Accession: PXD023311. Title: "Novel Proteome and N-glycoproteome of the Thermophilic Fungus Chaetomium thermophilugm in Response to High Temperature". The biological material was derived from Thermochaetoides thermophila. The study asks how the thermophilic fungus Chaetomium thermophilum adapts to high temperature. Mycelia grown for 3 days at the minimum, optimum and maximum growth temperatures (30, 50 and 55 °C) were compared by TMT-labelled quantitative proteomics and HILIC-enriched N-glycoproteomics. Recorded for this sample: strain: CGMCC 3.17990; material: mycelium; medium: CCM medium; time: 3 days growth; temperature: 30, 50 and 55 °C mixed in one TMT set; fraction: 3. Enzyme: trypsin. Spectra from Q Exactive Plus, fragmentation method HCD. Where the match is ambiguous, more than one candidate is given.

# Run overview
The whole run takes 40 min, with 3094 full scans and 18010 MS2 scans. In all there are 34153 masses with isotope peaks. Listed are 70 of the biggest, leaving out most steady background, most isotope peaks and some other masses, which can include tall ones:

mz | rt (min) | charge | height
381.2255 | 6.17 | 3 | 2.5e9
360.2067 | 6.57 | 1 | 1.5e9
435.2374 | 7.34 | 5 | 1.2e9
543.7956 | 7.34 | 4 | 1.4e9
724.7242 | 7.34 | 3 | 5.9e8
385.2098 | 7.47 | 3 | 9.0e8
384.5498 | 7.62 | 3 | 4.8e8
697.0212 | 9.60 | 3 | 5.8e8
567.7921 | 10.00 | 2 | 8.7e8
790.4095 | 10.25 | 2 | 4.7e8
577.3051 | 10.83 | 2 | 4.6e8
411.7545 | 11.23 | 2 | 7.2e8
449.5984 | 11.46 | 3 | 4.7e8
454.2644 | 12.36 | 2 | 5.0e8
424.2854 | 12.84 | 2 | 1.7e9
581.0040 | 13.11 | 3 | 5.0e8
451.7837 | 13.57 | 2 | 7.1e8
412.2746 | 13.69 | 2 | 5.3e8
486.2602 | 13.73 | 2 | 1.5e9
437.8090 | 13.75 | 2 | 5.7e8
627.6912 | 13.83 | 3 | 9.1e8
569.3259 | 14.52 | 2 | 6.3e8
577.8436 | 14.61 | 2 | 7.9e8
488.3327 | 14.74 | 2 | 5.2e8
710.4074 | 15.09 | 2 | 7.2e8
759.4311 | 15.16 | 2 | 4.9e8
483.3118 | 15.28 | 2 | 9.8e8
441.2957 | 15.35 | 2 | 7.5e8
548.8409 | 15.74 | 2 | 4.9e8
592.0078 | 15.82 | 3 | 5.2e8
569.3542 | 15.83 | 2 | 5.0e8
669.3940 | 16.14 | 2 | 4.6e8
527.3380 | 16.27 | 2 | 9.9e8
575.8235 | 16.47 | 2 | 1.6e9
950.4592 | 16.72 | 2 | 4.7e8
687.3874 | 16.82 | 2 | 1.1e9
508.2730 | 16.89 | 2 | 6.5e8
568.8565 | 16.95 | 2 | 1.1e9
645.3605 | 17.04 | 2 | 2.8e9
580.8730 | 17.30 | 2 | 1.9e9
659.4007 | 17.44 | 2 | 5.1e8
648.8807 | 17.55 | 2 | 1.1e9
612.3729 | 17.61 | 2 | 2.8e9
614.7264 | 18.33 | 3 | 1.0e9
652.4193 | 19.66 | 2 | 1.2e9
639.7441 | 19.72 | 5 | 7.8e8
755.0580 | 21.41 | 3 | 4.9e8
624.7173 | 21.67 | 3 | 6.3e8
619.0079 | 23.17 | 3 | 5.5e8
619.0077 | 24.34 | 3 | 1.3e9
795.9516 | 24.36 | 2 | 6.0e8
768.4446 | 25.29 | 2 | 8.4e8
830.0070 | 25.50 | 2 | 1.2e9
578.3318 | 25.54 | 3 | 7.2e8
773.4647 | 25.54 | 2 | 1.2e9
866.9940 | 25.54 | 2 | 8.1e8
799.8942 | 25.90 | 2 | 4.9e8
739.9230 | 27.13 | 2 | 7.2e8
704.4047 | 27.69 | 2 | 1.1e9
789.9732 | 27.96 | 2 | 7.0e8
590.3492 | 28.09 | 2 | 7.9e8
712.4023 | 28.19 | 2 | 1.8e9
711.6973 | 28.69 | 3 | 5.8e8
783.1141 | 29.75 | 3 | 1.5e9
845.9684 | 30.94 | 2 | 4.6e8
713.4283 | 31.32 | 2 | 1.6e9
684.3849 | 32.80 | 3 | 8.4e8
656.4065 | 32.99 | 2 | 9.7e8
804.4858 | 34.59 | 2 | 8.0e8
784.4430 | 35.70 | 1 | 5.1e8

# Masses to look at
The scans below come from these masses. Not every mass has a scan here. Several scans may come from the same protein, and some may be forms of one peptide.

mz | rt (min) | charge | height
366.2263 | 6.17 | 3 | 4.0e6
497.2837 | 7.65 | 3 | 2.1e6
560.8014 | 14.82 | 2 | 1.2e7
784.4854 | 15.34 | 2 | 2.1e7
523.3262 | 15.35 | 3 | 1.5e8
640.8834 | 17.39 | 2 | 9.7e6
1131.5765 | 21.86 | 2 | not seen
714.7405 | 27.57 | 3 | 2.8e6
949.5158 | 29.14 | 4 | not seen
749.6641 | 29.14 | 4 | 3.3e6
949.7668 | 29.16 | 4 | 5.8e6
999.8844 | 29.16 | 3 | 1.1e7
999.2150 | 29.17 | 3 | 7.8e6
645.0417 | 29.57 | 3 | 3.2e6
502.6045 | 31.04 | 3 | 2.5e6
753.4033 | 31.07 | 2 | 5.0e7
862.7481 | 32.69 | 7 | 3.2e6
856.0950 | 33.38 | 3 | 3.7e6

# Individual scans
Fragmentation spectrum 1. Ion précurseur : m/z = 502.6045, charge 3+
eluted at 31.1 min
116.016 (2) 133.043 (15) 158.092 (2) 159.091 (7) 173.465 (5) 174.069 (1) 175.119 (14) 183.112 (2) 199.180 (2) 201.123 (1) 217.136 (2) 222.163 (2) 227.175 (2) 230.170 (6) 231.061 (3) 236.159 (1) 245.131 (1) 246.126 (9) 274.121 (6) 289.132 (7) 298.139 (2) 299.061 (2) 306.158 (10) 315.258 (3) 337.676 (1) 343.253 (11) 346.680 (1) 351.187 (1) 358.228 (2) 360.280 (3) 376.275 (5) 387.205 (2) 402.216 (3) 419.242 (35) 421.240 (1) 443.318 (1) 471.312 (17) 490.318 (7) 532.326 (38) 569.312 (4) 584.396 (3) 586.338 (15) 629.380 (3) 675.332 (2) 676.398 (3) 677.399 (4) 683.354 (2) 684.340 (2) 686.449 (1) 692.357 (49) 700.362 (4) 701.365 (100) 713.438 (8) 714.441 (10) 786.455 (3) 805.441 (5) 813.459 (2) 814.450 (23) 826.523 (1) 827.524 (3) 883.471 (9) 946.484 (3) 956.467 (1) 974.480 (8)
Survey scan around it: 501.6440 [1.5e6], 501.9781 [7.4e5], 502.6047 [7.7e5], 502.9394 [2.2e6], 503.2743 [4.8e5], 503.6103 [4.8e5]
Assignments: {"y1 +R": 175.119, "y2 +M": 306.158, "y3 +I": 419.242, "y4 +I": 532.326, "y5 +C[Carbamidomethyl]": 692.357, "y5++": 346.680, "y6 +L": 805.441, "b1 +[TMT6plex]-L": 343.253, "b2 +Q": 471.312, "b3 +D": 586.338, "b4 +D": 701.365, "b5 +L": 814.450, "b6 +C[Carbamidomethyl]": 974.480, "y1-NH3": 158.092, "y2-NH3": 289.132, "y3-NH3": 402.216, "y5-NH3": 675.332, "b3-NH3": 569.312, "b4-H2O": 683.354, "b4-NH3": 684.340, "b6-H2O": 956.467, "a1": 315.258, "a2": 443.318, "a5": 786.455, "a6": 946.484, "int II-CO": 199.180, "int IM-CO": 217.136, "int II": 227.175, "int DD": 231.061, "int IM": 245.131, "int LC[Carbamidomethyl]-CO": 246.126, "int LC[Carbamidomethyl]": 274.121, "int LC[Carbamidomethyl]I": 387.205, "imm(C(cam))": 133.043, "whole tag": 230.170}
Top candidate: [TMT6plex]-LQDDLC[Carbamidomethyl]IIMR (confidence 0.99)
Protein: Phospho-2-dehydro-3-deoxyheptonate aldolase (CTHT_0044960, G0S988, Chaetomium thermophilum)

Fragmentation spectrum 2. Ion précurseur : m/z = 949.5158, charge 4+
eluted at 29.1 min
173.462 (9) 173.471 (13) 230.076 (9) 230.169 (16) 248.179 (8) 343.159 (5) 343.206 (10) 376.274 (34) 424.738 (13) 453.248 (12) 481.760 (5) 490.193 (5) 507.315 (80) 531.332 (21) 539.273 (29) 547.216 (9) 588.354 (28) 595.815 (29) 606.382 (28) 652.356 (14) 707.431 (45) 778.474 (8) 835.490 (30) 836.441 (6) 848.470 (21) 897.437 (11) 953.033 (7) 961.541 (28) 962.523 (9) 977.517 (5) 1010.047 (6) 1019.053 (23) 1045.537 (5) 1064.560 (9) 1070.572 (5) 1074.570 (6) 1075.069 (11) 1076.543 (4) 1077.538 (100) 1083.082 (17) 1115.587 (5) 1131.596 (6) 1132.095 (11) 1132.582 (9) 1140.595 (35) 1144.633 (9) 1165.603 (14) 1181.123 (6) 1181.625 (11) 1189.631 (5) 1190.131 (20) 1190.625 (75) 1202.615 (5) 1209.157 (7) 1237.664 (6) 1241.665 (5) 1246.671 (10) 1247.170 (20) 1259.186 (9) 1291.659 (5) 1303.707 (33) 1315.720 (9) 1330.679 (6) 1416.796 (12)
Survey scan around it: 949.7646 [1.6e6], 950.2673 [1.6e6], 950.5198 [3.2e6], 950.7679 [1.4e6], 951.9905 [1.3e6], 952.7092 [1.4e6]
Assignments: {"y1 +K[TMT6plex]": 376.274, "y2 +M": 507.315, "y3 +V": 606.382, "y4 +T": 707.431, "y5 +A": 778.474, "y6 +G": 835.490, "y8 +ND": 1064.560, "y9 +T": 1165.603, "y14++": 961.541, "y15++ +N[Deamidated]": 1019.053, "y16++ +Q": 1083.082, "y17++ +D": 1140.595, "y18++ +V": 1190.131, "y19++ +L": 1246.671, "b3 +[TMT6plex]-STL": 531.332, "b4 +G": 588.354, "b6 +PY": 848.470, "b9 +GGD": 1077.538, "b10 +L": 1190.625, "b11 +L": 1303.707, "b12 +L": 1416.796, "b18++": 1144.633, "b20++ +QT": 1259.186, "b21++ +I": 1315.720, "y14-NH3++": 953.033, "y15-H2O++": 1010.047, "y16-NH3++": 1074.570, "y17-H2O++": 1131.596, "y18-H2O++": 1181.123, "y18-NH3++": 1181.625, "y19-H2O++": 1237.664, "int ND": 230.076, "int VDQ": 343.159, "int PYGGD": 490.193, "whole tag": 230.169, "y16-NH3++ M+1": 1075.069, "y17-H2O++ M+1": 1132.095, "y19++ M+1": 1247.170}
Top candidate: [TMT6plex]-STLGPYGGDLLLVDQN[Deamidated]GK[TMT6plex]QTITNDGATVMK[TMT6plex] (confidence 0.98)
Protein: T-complex protein 1 subunit eta (CTHT_0018870, G0S2X8, Chaetomium thermophilum)

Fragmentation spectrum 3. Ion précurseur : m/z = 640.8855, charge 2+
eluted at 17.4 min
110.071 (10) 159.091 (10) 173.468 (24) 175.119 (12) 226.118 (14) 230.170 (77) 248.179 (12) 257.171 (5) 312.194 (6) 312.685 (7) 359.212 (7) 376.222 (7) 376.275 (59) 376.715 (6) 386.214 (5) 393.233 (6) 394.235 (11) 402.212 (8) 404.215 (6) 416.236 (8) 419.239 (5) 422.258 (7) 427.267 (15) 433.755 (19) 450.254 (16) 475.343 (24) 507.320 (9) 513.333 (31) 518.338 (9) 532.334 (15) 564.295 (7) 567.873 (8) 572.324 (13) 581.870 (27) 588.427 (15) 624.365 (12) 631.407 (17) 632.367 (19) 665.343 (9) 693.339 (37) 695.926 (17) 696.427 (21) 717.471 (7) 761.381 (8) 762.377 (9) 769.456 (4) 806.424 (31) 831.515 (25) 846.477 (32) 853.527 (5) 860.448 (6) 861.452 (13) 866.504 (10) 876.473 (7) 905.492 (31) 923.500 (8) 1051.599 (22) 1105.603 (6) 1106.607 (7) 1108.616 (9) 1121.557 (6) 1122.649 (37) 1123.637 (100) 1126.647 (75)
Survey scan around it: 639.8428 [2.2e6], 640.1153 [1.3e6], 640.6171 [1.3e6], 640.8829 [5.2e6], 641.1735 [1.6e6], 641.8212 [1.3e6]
Assignments: {"y1 +K[TMT6plex]": 376.275, "y2 +V": 475.343, "y3 +I": 588.427, "y4 +E": 717.471, "b3 +[TMT6plex]-NGY": 564.295, "b4 +E": 693.339, "b5 +I": 806.424, "b6 +V": 905.492, "a4": 665.343, "precursor-NH3++": 632.367, "whole tag": 230.170}
Top candidate: [TMT6plex]-NGYEIVK[TMT6plex] (confidence 0.90)
Protein: Metallo-beta-lactamase domain-containing protein (CTHT_0049470, G0SBA0, Chaetomium thermophilum)

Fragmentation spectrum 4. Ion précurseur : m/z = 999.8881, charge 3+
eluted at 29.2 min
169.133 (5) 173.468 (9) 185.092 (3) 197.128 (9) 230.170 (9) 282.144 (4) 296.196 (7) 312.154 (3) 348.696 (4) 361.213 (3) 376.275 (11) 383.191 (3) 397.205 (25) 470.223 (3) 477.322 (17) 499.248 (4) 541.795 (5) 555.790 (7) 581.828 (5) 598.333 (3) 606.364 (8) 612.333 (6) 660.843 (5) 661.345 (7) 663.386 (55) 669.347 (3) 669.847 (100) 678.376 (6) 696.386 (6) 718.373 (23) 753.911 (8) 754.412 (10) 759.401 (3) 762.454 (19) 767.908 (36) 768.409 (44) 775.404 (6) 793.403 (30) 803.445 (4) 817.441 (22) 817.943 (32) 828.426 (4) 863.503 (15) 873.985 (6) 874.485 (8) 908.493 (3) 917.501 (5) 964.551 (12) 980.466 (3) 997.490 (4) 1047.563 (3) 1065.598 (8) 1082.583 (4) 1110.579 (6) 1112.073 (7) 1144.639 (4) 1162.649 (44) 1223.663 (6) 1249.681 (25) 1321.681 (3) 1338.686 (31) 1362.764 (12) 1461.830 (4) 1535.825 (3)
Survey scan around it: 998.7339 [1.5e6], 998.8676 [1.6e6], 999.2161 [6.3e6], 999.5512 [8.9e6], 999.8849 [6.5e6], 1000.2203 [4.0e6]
Assignments: {"y1 +K[TMT6plex]": 376.275, "y2 +T": 477.322, "y3 +E": 606.364, "y4 +G": 663.386, "y5 +V": 762.454, "y6 +T": 863.503, "y7 +T": 964.551, "y8 +T": 1065.598, "y9 +P": 1162.649, "y9++": 581.828, "y10 +S": 1249.681, "y11 +I": 1362.764, "y12 +V": 1461.830, "b3 +[TMT6plex]-RYE": 678.376, "b4 +N[Deamidated]": 793.403, "b4++": 397.205, "b6 +GF": 997.490, "b6++": 499.248, "b7 +I": 1110.579, "b7++": 555.790, "b8 +L": 1223.663, "b8++": 612.333, "b9 +D": 1338.686, "b9++": 669.847, "b10++ +P": 718.373, "b11++ +V": 767.908, "b12++ +V": 817.441, "b13++ +I": 873.985, "b14++ +S": 917.501, "y9-H2O": 1144.639, "b3-NH3": 661.345, "b6-NH3": 980.466, "b9-H2O++": 660.843, "b11-NH3++": 759.401, "b14-H2O++": 908.493, "a7": 1082.583, "int PV-CO": 169.133, "int SP": 185.092, "int PV": 197.128, "int PVV": 296.196, "int DPV": 312.154, "whole tag": 230.170, "b11++ M+1": 768.409, "b12++ M+1": 817.943, "b13++ M+1": 874.485}
Top candidate: [TMT6plex]-RYEN[Deamidated]GFILDPVVISPTTTVGETK[TMT6plex] with an M+2 precursor (confidence 0.90)
Protein: Inosine-5'-monophosphate dehydrogenase (CTHT_0060430, G0SF13, Chaetomium thermophilum)

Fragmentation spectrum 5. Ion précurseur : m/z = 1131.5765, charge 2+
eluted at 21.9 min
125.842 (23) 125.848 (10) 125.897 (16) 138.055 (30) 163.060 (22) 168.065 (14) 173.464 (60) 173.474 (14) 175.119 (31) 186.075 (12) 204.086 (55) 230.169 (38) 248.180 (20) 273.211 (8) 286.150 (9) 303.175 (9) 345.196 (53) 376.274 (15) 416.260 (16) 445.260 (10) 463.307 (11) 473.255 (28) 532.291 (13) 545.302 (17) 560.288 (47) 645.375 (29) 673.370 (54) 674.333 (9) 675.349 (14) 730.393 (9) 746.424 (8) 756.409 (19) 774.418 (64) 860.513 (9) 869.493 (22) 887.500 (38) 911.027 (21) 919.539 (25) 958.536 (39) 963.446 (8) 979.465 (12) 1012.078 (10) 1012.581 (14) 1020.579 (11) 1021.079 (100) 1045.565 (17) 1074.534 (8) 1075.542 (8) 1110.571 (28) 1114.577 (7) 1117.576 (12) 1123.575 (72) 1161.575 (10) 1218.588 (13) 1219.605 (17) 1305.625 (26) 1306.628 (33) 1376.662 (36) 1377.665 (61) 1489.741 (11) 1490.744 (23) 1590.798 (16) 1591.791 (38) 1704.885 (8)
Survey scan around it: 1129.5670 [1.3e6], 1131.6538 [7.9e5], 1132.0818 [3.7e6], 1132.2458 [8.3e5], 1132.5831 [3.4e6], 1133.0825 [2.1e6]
Assignments: no assignments
Top candidate: unidentified
A peptide near this m/z would explain some peaks: [TMT6plex]-DQSITIASGSGLTEEEIQR, 2+, precursor 1132.08. Ions: y1 175.119, y2 303.175, y3 416.260, b2 473.255, y4 545.302, b3 560.288, b4 673.370, b5 774.418, b6 887.500, b7 958.536, y10 1161.575, y11 1218.588, y12 1305.625, y13 1376.662, y14 1489.741, y15 1590.798

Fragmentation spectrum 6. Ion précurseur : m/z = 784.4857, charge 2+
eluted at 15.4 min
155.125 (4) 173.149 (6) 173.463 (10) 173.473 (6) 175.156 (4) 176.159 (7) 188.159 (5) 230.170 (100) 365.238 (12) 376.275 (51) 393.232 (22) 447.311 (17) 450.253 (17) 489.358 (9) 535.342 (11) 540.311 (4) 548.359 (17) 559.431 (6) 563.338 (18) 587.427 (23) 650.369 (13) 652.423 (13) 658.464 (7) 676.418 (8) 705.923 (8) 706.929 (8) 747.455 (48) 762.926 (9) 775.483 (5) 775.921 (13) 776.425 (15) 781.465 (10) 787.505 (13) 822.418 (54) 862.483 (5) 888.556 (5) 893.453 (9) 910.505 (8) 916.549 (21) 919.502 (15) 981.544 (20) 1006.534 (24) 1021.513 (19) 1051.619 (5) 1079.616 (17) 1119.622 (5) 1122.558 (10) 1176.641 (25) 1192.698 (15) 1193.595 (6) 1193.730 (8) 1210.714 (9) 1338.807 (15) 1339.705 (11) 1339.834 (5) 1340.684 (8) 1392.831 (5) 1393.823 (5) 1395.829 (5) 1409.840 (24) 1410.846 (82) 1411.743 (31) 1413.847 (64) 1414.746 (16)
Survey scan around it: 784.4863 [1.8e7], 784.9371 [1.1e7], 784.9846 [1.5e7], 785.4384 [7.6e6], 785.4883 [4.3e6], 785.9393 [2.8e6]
Assignments: {"y1 +K[TMT6plex]": 376.275, "y2 +L": 489.358, "y3 +Y": 652.423, "y4 +E": 781.465, "y5 +E": 910.505, "y6 +A": 981.544, "b1 +[TMT6plex]-K[TMT6plex]": 587.427, "b2 +A": 658.464, "b3 +E": 787.505, "b4 +E": 916.549, "b5 +Y": 1079.616, "b5++": 540.311, "b6 +L": 1192.698, "a1": 559.431, "a4": 888.556, "a5": 1051.619, "precursor-H2O++": 775.483, "whole tag": 230.170}
Top candidate: [TMT6plex]-K[TMT6plex]AEEYLK[TMT6plex] (confidence 0.99)
Protein: Inosine-5'-monophosphate dehydrogenase (CTHT_0060430, G0SF13, Chaetomium thermophilum)
Probable co-eluting peptide: [TMT6plex]-YGLSGDAQTAK[TMT6plex], 2+, precursor 784.94. Ions: y2 447.311, b2 450.253, y3 548.359, b3 563.338, b4 650.369, y4 676.418, y5 747.455, b6 822.418, y6 862.483, b7 893.453, y7 919.502, y8 1006.534, b8 1021.513, y9 1119.622, b9 1122.558, y10 1176.641, b10 1193.595

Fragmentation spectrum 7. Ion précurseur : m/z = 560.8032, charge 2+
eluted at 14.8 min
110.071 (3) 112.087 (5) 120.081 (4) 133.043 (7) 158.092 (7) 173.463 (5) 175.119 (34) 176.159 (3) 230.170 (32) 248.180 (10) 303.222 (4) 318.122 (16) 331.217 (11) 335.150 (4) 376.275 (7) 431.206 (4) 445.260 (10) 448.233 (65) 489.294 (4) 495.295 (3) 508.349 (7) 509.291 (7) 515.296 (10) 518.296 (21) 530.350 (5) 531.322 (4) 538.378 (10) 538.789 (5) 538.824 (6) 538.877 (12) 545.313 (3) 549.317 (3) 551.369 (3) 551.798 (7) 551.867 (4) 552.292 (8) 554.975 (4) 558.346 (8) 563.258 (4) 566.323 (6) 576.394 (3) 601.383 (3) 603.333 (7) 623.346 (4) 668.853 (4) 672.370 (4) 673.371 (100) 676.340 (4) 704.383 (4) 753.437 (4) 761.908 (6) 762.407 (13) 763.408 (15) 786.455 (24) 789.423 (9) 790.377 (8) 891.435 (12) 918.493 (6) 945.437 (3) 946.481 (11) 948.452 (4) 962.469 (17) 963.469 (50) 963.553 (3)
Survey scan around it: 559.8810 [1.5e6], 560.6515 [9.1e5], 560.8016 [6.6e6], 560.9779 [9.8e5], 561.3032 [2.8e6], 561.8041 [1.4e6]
Assignments: {"y1 +R": 175.119, "y2 +C[Carbamidomethyl]": 335.150, "y3 +L": 448.233, "y4 +D": 563.258, "y5 +L": 676.340, "y6 +N": 790.377, "b1 +[TMT6plex]-T": 331.217, "b2 +N": 445.260, "b3 +L": 558.346, "b4 +D": 673.371, "b5 +L": 786.455, "b6 +C[Carbamidomethyl]": 946.481, "y1-NH3": 158.092, "y2-NH3": 318.122, "y3-NH3": 431.206, "a1": 303.222, "a3": 530.350, "a6": 918.493, "precursor-H2O++": 551.798, "precursor-NH3++": 552.292, "imm(R-NH3)": 112.087, "imm(C(cam))": 133.043, "whole tag": 230.170}
Top candidate: [TMT6plex]-TNLDLC[Carbamidomethyl]R (confidence 0.99)
Protein: DUF7624 domain-containing protein (CTHT_0058270, G0SCS6, Chaetomium thermophilum)

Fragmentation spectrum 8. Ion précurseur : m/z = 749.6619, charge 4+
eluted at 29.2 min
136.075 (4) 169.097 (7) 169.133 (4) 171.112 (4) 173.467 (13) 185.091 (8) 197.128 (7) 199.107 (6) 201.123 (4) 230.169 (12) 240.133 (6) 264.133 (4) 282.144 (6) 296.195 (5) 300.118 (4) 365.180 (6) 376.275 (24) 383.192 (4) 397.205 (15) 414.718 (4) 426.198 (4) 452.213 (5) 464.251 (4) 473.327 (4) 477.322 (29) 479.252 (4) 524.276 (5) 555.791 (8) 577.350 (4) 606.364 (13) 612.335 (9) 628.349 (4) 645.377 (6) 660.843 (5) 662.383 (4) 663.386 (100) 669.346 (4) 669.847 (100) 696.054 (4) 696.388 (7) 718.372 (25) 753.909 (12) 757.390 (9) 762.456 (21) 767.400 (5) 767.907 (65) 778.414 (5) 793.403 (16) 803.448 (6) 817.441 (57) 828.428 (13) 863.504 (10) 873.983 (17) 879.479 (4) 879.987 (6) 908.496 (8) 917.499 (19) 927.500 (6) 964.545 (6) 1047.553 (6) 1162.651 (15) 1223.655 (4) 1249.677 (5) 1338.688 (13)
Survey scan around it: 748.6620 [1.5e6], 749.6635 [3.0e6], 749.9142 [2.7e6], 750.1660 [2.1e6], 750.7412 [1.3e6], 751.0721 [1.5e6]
Assignments: {"y1 +K[TMT6plex]": 376.275, "y2 +T": 477.322, "y3 +E": 606.364, "y4 +G": 663.386, "y5 +V": 762.456, "y6 +T": 863.504, "y7 +T": 964.545, "y9 +PT": 1162.651, "y10 +S": 1249.677, "b4": 793.403, "b4++": 397.205, "b7++ +GFI": 555.791, "b8 +L": 1223.655, "b8++": 612.335, "b9 +D": 1338.688, "b9++": 669.847, "b10++ +P": 718.372, "b11++ +V": 767.907, "b12++ +V": 817.441, "b13++ +I": 873.983, "b14++ +S": 917.499, "y4-H2O": 645.377, "b9-H2O++": 660.843, "b14-H2O++": 908.496, "int PV-CO": 169.133, "int PT-CO": 171.112, "int SP": 185.091, "int PV": 197.128, "int PT": 199.107, "int IS": 201.123, "int PVV": 296.195, "imm(Y)": 136.075, "whole tag": 230.169}
Top candidate: [TMT6plex]-RYEN[Deamidated]GFILDPVVISPTTTVGETK[TMT6plex] (confidence 0.98)
Protein: Inosine-5'-monophosphate dehydrogenase (CTHT_0060430, G0SF13, Chaetomium thermophilum)

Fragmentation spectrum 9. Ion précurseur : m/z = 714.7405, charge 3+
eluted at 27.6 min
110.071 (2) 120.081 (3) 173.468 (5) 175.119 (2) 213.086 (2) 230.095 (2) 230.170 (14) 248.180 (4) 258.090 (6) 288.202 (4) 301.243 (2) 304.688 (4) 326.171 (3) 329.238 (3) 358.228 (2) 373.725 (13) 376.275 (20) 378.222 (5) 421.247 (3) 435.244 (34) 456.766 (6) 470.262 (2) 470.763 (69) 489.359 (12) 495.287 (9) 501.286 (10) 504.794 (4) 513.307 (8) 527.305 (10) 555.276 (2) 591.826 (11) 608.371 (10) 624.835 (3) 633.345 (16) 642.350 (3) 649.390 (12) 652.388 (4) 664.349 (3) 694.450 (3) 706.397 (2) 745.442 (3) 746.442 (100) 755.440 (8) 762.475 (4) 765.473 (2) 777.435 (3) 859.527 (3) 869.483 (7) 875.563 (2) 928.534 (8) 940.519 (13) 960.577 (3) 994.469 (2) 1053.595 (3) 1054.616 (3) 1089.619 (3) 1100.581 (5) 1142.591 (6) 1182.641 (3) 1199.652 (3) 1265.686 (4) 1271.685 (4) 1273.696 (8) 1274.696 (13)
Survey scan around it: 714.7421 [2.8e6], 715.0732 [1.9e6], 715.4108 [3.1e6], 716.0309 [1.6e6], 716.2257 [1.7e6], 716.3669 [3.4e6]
Assignments: {"y1 +K[TMT6plex]": 376.275, "y2 +I": 489.359, "y3 +C[Carbamidomethyl]": 649.390, "y4 +P": 746.442, "y4++": 373.725, "y5 +I": 859.527, "y6 +T": 960.577, "y7 +E": 1089.619, "b1 +[TMT6plex]-Q": 358.228, "b2 +H": 495.287, "b3 +L": 608.371, "b3++": 304.688, "b4 +F": 755.440, "b4++": 378.222, "b5 +N": 869.483, "b5++": 435.244, "b6 +A": 940.519, "b6++": 470.763, "b7 +I": 1053.595, "b7++": 527.305, "b8 +E": 1182.641, "b8++": 591.826, "b9++ +T": 642.350, "b9-H2O": 1265.686, "b9-H2O++": 633.345, "int PC[Carbamidomethyl]-CO": 230.095, "int PC[Carbamidomethyl]": 258.090, "imm(H)": 110.071, "imm(F)": 120.081, "whole tag": 230.170}
Top candidate: [TMT6plex]-QHLFNAIETIPC[Carbamidomethyl]IK[TMT6plex] (confidence 0.99)
Protein: ribonucleoside-diphosphate reductase (CTHT_0071060, G0SFJ5, Chaetomium thermophilum)

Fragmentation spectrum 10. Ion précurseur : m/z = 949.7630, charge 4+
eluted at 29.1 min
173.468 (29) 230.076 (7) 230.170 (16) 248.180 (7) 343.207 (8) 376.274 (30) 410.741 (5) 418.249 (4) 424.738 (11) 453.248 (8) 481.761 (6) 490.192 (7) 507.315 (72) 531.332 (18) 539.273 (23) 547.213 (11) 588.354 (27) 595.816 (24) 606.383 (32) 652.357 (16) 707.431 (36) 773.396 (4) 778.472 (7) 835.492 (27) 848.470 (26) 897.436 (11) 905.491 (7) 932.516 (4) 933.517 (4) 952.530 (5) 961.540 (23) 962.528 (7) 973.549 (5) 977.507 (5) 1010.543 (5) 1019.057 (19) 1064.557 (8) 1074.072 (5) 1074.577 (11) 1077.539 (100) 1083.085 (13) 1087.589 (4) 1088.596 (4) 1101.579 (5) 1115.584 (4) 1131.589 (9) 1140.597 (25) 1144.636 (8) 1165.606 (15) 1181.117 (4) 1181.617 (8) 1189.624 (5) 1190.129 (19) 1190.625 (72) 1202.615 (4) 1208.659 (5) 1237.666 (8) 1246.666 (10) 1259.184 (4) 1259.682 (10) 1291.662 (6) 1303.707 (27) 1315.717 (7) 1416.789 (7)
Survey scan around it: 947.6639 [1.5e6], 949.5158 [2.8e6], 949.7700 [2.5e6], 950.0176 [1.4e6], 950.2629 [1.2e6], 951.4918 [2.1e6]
Assignments: {"y1 +K[TMT6plex]": 376.274, "y2 +M": 507.315, "y3 +V": 606.383, "y4 +T": 707.431, "y5 +A": 778.472, "y6 +G": 835.492, "y8 +ND": 1064.557, "y9 +T": 1165.606, "y14++": 961.540, "y15++ +N[Deamidated]": 1019.057, "y16++ +Q": 1083.085, "y17++ +D": 1140.597, "y18++ +V": 1190.129, "y19++ +L": 1246.666, "b2 +[TMT6plex]-ST": 418.249, "b3 +L": 531.332, "b4 +G": 588.354, "b6 +PY": 848.470, "b7 +G": 905.491, "b9 +GD": 1077.539, "b10 +L": 1190.625, "b11 +L": 1303.707, "b12 +L": 1416.789, "b18++": 1144.636, "b19++ +Q": 1208.659, "b20++ +T": 1259.184, "b21++ +I": 1315.717, "y14-H2O++": 952.530, "y15-NH3++": 1010.543, "y16-H2O++": 1074.072, "y16-NH3++": 1074.577, "y17-H2O++": 1131.589, "y18-H2O++": 1181.117, "y18-NH3++": 1181.617, "y19-H2O++": 1237.666, "int ND": 230.076, "int PYGGD": 490.192, "whole tag": 230.170, "b20++ M+1": 1259.682}
Top candidate: [TMT6plex]-STLGPYGGDLLLVDQN[Deamidated]GK[TMT6plex]QTITNDGATVMK[TMT6plex] with an M+1 precursor (confidence 0.90)
Protein: T-complex protein 1 subunit eta (CTHT_0018870, G0S2X8, Chaetomium thermophilum)

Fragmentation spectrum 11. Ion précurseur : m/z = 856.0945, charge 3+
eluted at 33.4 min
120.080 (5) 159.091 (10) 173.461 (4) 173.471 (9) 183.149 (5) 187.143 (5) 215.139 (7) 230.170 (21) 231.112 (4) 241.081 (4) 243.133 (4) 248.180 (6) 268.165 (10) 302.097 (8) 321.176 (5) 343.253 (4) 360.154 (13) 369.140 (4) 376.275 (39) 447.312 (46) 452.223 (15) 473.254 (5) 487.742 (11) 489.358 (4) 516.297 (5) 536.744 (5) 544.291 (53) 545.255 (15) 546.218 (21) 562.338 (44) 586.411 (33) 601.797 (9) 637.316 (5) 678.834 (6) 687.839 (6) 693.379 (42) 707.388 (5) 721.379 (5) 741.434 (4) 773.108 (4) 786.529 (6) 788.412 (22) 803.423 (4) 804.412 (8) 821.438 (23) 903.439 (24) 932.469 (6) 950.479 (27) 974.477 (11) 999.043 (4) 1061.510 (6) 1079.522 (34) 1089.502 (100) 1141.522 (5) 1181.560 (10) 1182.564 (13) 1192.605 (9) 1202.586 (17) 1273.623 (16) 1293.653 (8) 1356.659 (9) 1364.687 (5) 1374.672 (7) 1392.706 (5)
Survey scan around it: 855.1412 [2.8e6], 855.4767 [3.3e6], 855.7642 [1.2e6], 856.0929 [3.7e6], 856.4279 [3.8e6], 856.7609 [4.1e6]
Assignments: {"y1 +K[TMT6plex]": 376.275, "y2 +A": 447.312, "y3 +D": 562.338, "y4 +M": 693.379, "y5 +Q": 821.438, "y6 +E": 950.479, "y7 +E": 1079.522, "y8 +L": 1192.605, "y9 +T": 1293.653, "y10 +A": 1364.687, "b2 +[TMT6plex]-EN": 473.254, "b3 +A": 544.291, "b5 +PF": 788.412, "b6 +D": 903.439, "b7 +A": 974.477, "b8 +D": 1089.502, "b9 +L": 1202.586, "b10 +A": 1273.623, "b11 +T": 1374.672, "y5-H2O": 803.423, "y5-NH3": 804.412, "y6-H2O": 932.469, "y7-H2O": 1061.510, "b11-H2O": 1356.659, "a3": 516.297, "int TL-CO": 187.143, "int TL": 215.139, "int LE": 243.133, "int DAD": 302.097, "int PFD": 360.154, "int PFDAD": 546.218, "imm(F)": 120.080, "whole tag": 230.170}
Top candidate: [TMT6plex]-ENAPFDADLATLEEQMDAK[TMT6plex] (confidence 0.99)
Protein: ribonucleoside-diphosphate reductase (CTHT_0071060, G0SFJ5, Chaetomium thermophilum)

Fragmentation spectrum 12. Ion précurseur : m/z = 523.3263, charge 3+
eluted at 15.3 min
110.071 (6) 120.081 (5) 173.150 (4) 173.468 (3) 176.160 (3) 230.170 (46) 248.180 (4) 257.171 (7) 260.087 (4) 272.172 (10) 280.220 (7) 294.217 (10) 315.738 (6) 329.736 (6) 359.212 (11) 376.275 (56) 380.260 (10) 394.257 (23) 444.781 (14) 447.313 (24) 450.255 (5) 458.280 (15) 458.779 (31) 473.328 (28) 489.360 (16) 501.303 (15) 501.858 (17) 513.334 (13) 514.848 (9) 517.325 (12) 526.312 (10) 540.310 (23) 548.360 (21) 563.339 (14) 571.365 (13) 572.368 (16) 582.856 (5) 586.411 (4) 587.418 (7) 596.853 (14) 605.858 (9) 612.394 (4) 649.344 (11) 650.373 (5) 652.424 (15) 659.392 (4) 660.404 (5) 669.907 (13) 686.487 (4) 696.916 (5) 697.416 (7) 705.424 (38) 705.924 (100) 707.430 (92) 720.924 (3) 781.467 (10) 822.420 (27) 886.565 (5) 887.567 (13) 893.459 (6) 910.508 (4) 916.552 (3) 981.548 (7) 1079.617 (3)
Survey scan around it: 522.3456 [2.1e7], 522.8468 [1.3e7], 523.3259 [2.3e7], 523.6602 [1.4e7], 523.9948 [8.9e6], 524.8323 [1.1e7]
Same neutral mass as scan 6, at another charge and at about the same time. Shared peaks include scan 6's b5, b5++, y1, y2, y3, y4, y5 and y6.
Assignments: {"y1 +K[TMT6plex]": 376.275, "y2 +L": 489.360, "y3 +Y": 652.424, "y4 +E": 781.467, "y5 +E": 910.508, "y6 +A": 981.548, "b1++ +[TMT6plex]-K[TMT6plex]": 294.217, "b2++ +A": 329.736, "b3++ +E": 394.257, "b4 +E": 916.552, "b4++": 458.779, "b5 +Y": 1079.617, "b5++": 540.310, "b6++ +L": 596.853, "precursor-H2O+++": 517.325, "whole tag": 230.170}
Top candidate: [TMT6plex]-K[TMT6plex]AEEYLK[TMT6plex] (confidence 0.99)
Protein: Inosine-5'-monophosphate dehydrogenase (CTHT_0060430, G0SF13, Chaetomium thermophilum)

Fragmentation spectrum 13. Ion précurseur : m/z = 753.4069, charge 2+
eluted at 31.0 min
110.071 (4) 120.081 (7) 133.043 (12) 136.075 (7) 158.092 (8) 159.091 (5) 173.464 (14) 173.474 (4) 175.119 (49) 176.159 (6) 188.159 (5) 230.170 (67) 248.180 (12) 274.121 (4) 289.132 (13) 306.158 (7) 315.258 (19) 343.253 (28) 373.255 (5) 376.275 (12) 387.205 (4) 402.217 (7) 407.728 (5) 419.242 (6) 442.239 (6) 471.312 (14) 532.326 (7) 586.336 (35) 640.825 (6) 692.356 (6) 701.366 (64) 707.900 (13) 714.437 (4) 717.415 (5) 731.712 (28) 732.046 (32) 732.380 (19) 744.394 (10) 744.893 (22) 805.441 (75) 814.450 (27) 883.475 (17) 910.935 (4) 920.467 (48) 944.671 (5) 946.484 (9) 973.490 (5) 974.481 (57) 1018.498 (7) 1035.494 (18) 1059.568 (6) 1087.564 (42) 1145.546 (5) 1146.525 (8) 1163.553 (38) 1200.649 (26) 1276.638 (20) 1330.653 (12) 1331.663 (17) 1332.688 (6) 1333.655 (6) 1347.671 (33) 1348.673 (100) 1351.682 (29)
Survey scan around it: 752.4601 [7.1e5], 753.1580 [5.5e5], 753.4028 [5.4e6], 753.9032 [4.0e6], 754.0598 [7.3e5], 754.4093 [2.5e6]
The same neutral mass as scan 1, at another charge and at about the same time. Recurring here: scan 1's b5, b6, y1, y2, y3, y4, y5 and y6.
Assignments: {"y1 +R": 175.119, "y2 +M": 306.158, "y3 +I": 419.242, "y4 +I": 532.326, "y5 +C[Carbamidomethyl]": 692.356, "y6 +L": 805.441, "y7 +D": 920.467, "y8 +D": 1035.494, "y9 +Q": 1163.553, "b1 +[TMT6plex]-L": 343.253, "b2 +Q": 471.312, "b3 +D": 586.336, "b4 +D": 701.366, "b5 +L": 814.450, "b6 +C[Carbamidomethyl]": 974.481, "b7 +I": 1087.564, "b8 +I": 1200.649, "y1-NH3": 158.092, "y2-NH3": 289.132, "y3-NH3": 402.217, "y9-H2O": 1145.546, "y9-NH3": 1146.525, "a1": 315.258, "a6": 946.484, "a7": 1059.568, "precursor-H2O++": 744.394, "precursor-NH3++": 744.893, "int LC[Carbamidomethyl]": 274.121, "int LC[Carbamidomethyl]I": 387.205, "imm(C(cam))": 133.043, "whole tag": 230.170}
Top candidate: [TMT6plex]-LQDDLC[Carbamidomethyl]IIMR (confidence 0.90)
Protein: Phospho-2-dehydro-3-deoxyheptonate aldolase (CTHT_0044960, G0S988, Chaetomium thermophilum)

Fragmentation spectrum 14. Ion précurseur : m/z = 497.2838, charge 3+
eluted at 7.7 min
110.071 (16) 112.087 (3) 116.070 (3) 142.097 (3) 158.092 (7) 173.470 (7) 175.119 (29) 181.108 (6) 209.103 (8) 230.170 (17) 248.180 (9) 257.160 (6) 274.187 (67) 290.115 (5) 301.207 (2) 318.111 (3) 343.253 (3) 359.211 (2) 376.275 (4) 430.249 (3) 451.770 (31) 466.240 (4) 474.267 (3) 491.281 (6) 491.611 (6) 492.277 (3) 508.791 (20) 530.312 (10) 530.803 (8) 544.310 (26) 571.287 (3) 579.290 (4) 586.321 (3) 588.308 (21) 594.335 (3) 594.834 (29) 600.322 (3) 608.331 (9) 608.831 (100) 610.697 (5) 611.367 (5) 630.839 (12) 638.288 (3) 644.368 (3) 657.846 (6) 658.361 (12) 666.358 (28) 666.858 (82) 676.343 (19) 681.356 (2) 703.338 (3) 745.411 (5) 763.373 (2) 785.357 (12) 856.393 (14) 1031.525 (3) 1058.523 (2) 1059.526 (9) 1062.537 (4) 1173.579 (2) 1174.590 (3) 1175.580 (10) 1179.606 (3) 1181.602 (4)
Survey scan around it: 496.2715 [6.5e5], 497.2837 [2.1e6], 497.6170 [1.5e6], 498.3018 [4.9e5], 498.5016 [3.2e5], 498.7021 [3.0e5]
Assignments: {"y1 +R": 175.119, "y2 +V": 274.187, "y4 +AE": 474.267, "y5 +N": 588.308, "y6 +D": 703.338, "y7++ +K[TMT6plex]": 530.803, "b1 +[TMT6plex]-A": 301.207, "b2 +E": 430.249, "b4++ +K[TMT6plex]D": 451.770, "b5++ +N": 508.791, "b6++ +A": 544.310, "b7++ +E": 608.831, "b8++ +V": 658.361, "y1-NH3": 158.092, "y2-NH3": 257.160, "y5-NH3": 571.287, "y8-H2O++": 586.321, "b7-NH3++": 600.322, "precursor-H2O+++": 491.281, "precursor-NH3+++": 491.611, "imm(R-NH3)": 112.087, "whole tag": 230.170}
Top candidate: [TMT6plex]-AEK[TMT6plex]DNAEVR (confidence 0.99)
Protein: T-complex protein 1 subunit eta (CTHT_0018870, G0S2X8, Chaetomium thermophilum)

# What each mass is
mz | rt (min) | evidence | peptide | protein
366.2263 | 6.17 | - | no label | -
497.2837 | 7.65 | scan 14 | [TMT6plex]-AEK[TMT6plex]DNAEVR | T-complex protein 1 subunit eta (G0S2X8)
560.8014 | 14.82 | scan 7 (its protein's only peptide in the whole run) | [TMT6plex]-TNLDLC[Carbamidomethyl]R | DUF7624 domain-containing protein (G0SCS6) (rests on one peptide)
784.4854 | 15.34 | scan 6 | [TMT6plex]-K[TMT6plex]AEEYLK[TMT6plex] | Inosine-5'-monophosphate dehydrogenase (G0SF13)
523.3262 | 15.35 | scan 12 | [TMT6plex]-K[TMT6plex]AEEYLK[TMT6plex] | Inosine-5'-monophosphate dehydrogenase (G0SF13)
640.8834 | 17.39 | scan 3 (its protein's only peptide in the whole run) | [TMT6plex]-NGYEIVK[TMT6plex] | Metallo-beta-lactamase domain-containing protein (G0SBA0) (rests on one peptide)
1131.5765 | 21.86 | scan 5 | no label | -
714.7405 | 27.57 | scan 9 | [TMT6plex]-QHLFNAIETIPC[Carbamidomethyl]IK[TMT6plex] | ribonucleoside-diphosphate reductase (G0SFJ5)
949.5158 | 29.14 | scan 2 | [TMT6plex]-STLGPYGGDLLLVDQN[Deamidated]GK[TMT6plex]QTITNDGATVMK[TMT6plex] | T-complex protein 1 subunit eta (G0S2X8)
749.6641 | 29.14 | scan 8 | [TMT6plex]-RYEN[Deamidated]GFILDPVVISPTTTVGETK[TMT6plex] | Inosine-5'-monophosphate dehydrogenase (G0SF13)
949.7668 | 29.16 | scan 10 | [TMT6plex]-STLGPYGGDLLLVDQN[Deamidated]GK[TMT6plex]QTITNDGATVMK[TMT6plex] with an M+1 precursor | T-complex protein 1 subunit eta (G0S2X8)
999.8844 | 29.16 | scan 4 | [TMT6plex]-RYEN[Deamidated]GFILDPVVISPTTTVGETK[TMT6plex] with an M+2 precursor | Inosine-5'-monophosphate dehydrogenase (G0SF13)
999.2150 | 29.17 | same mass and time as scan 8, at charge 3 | [TMT6plex]-RYEN[Deamidated]GFILDPVVISPTTTVGETK[TMT6plex] | Inosine-5'-monophosphate dehydrogenase (G0SF13)
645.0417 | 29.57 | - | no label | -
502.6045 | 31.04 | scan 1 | [TMT6plex]-LQDDLC[Carbamidomethyl]IIMR | Phospho-2-dehydro-3-deoxyheptonate aldolase (G0S988)
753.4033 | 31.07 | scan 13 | [TMT6plex]-LQDDLC[Carbamidomethyl]IIMR | Phospho-2-dehydro-3-deoxyheptonate aldolase (G0S988)
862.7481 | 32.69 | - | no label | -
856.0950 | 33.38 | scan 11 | [TMT6plex]-ENAPFDADLATLEEQMDAK[TMT6plex] | ribonucleoside-diphosphate reductase (G0SFJ5)

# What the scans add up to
- Scans 2, 10 and 14: 2 peptides of T-complex protein 1 subunit eta (CTHT_0018870, G0S2X8, Chaetomium thermophilum). These scans cover residues 63-92 and 271-279 of its 575 residues.
- Scans 4, 6, 8 and 12: 2 peptides of Inosine-5'-monophosphate dehydrogenase (CTHT_0060430, G0SF13, Chaetomium thermophilum). These scans cover residues 21-27 and 128-150 of its 543 residues.
- Scans 9 and 11: 2 peptides of ribonucleoside-diphosphate reductase (CTHT_0071060, G0SFJ5, Chaetomium thermophilum). These scans cover residues 35-53 and 202-215 of its 420 residues.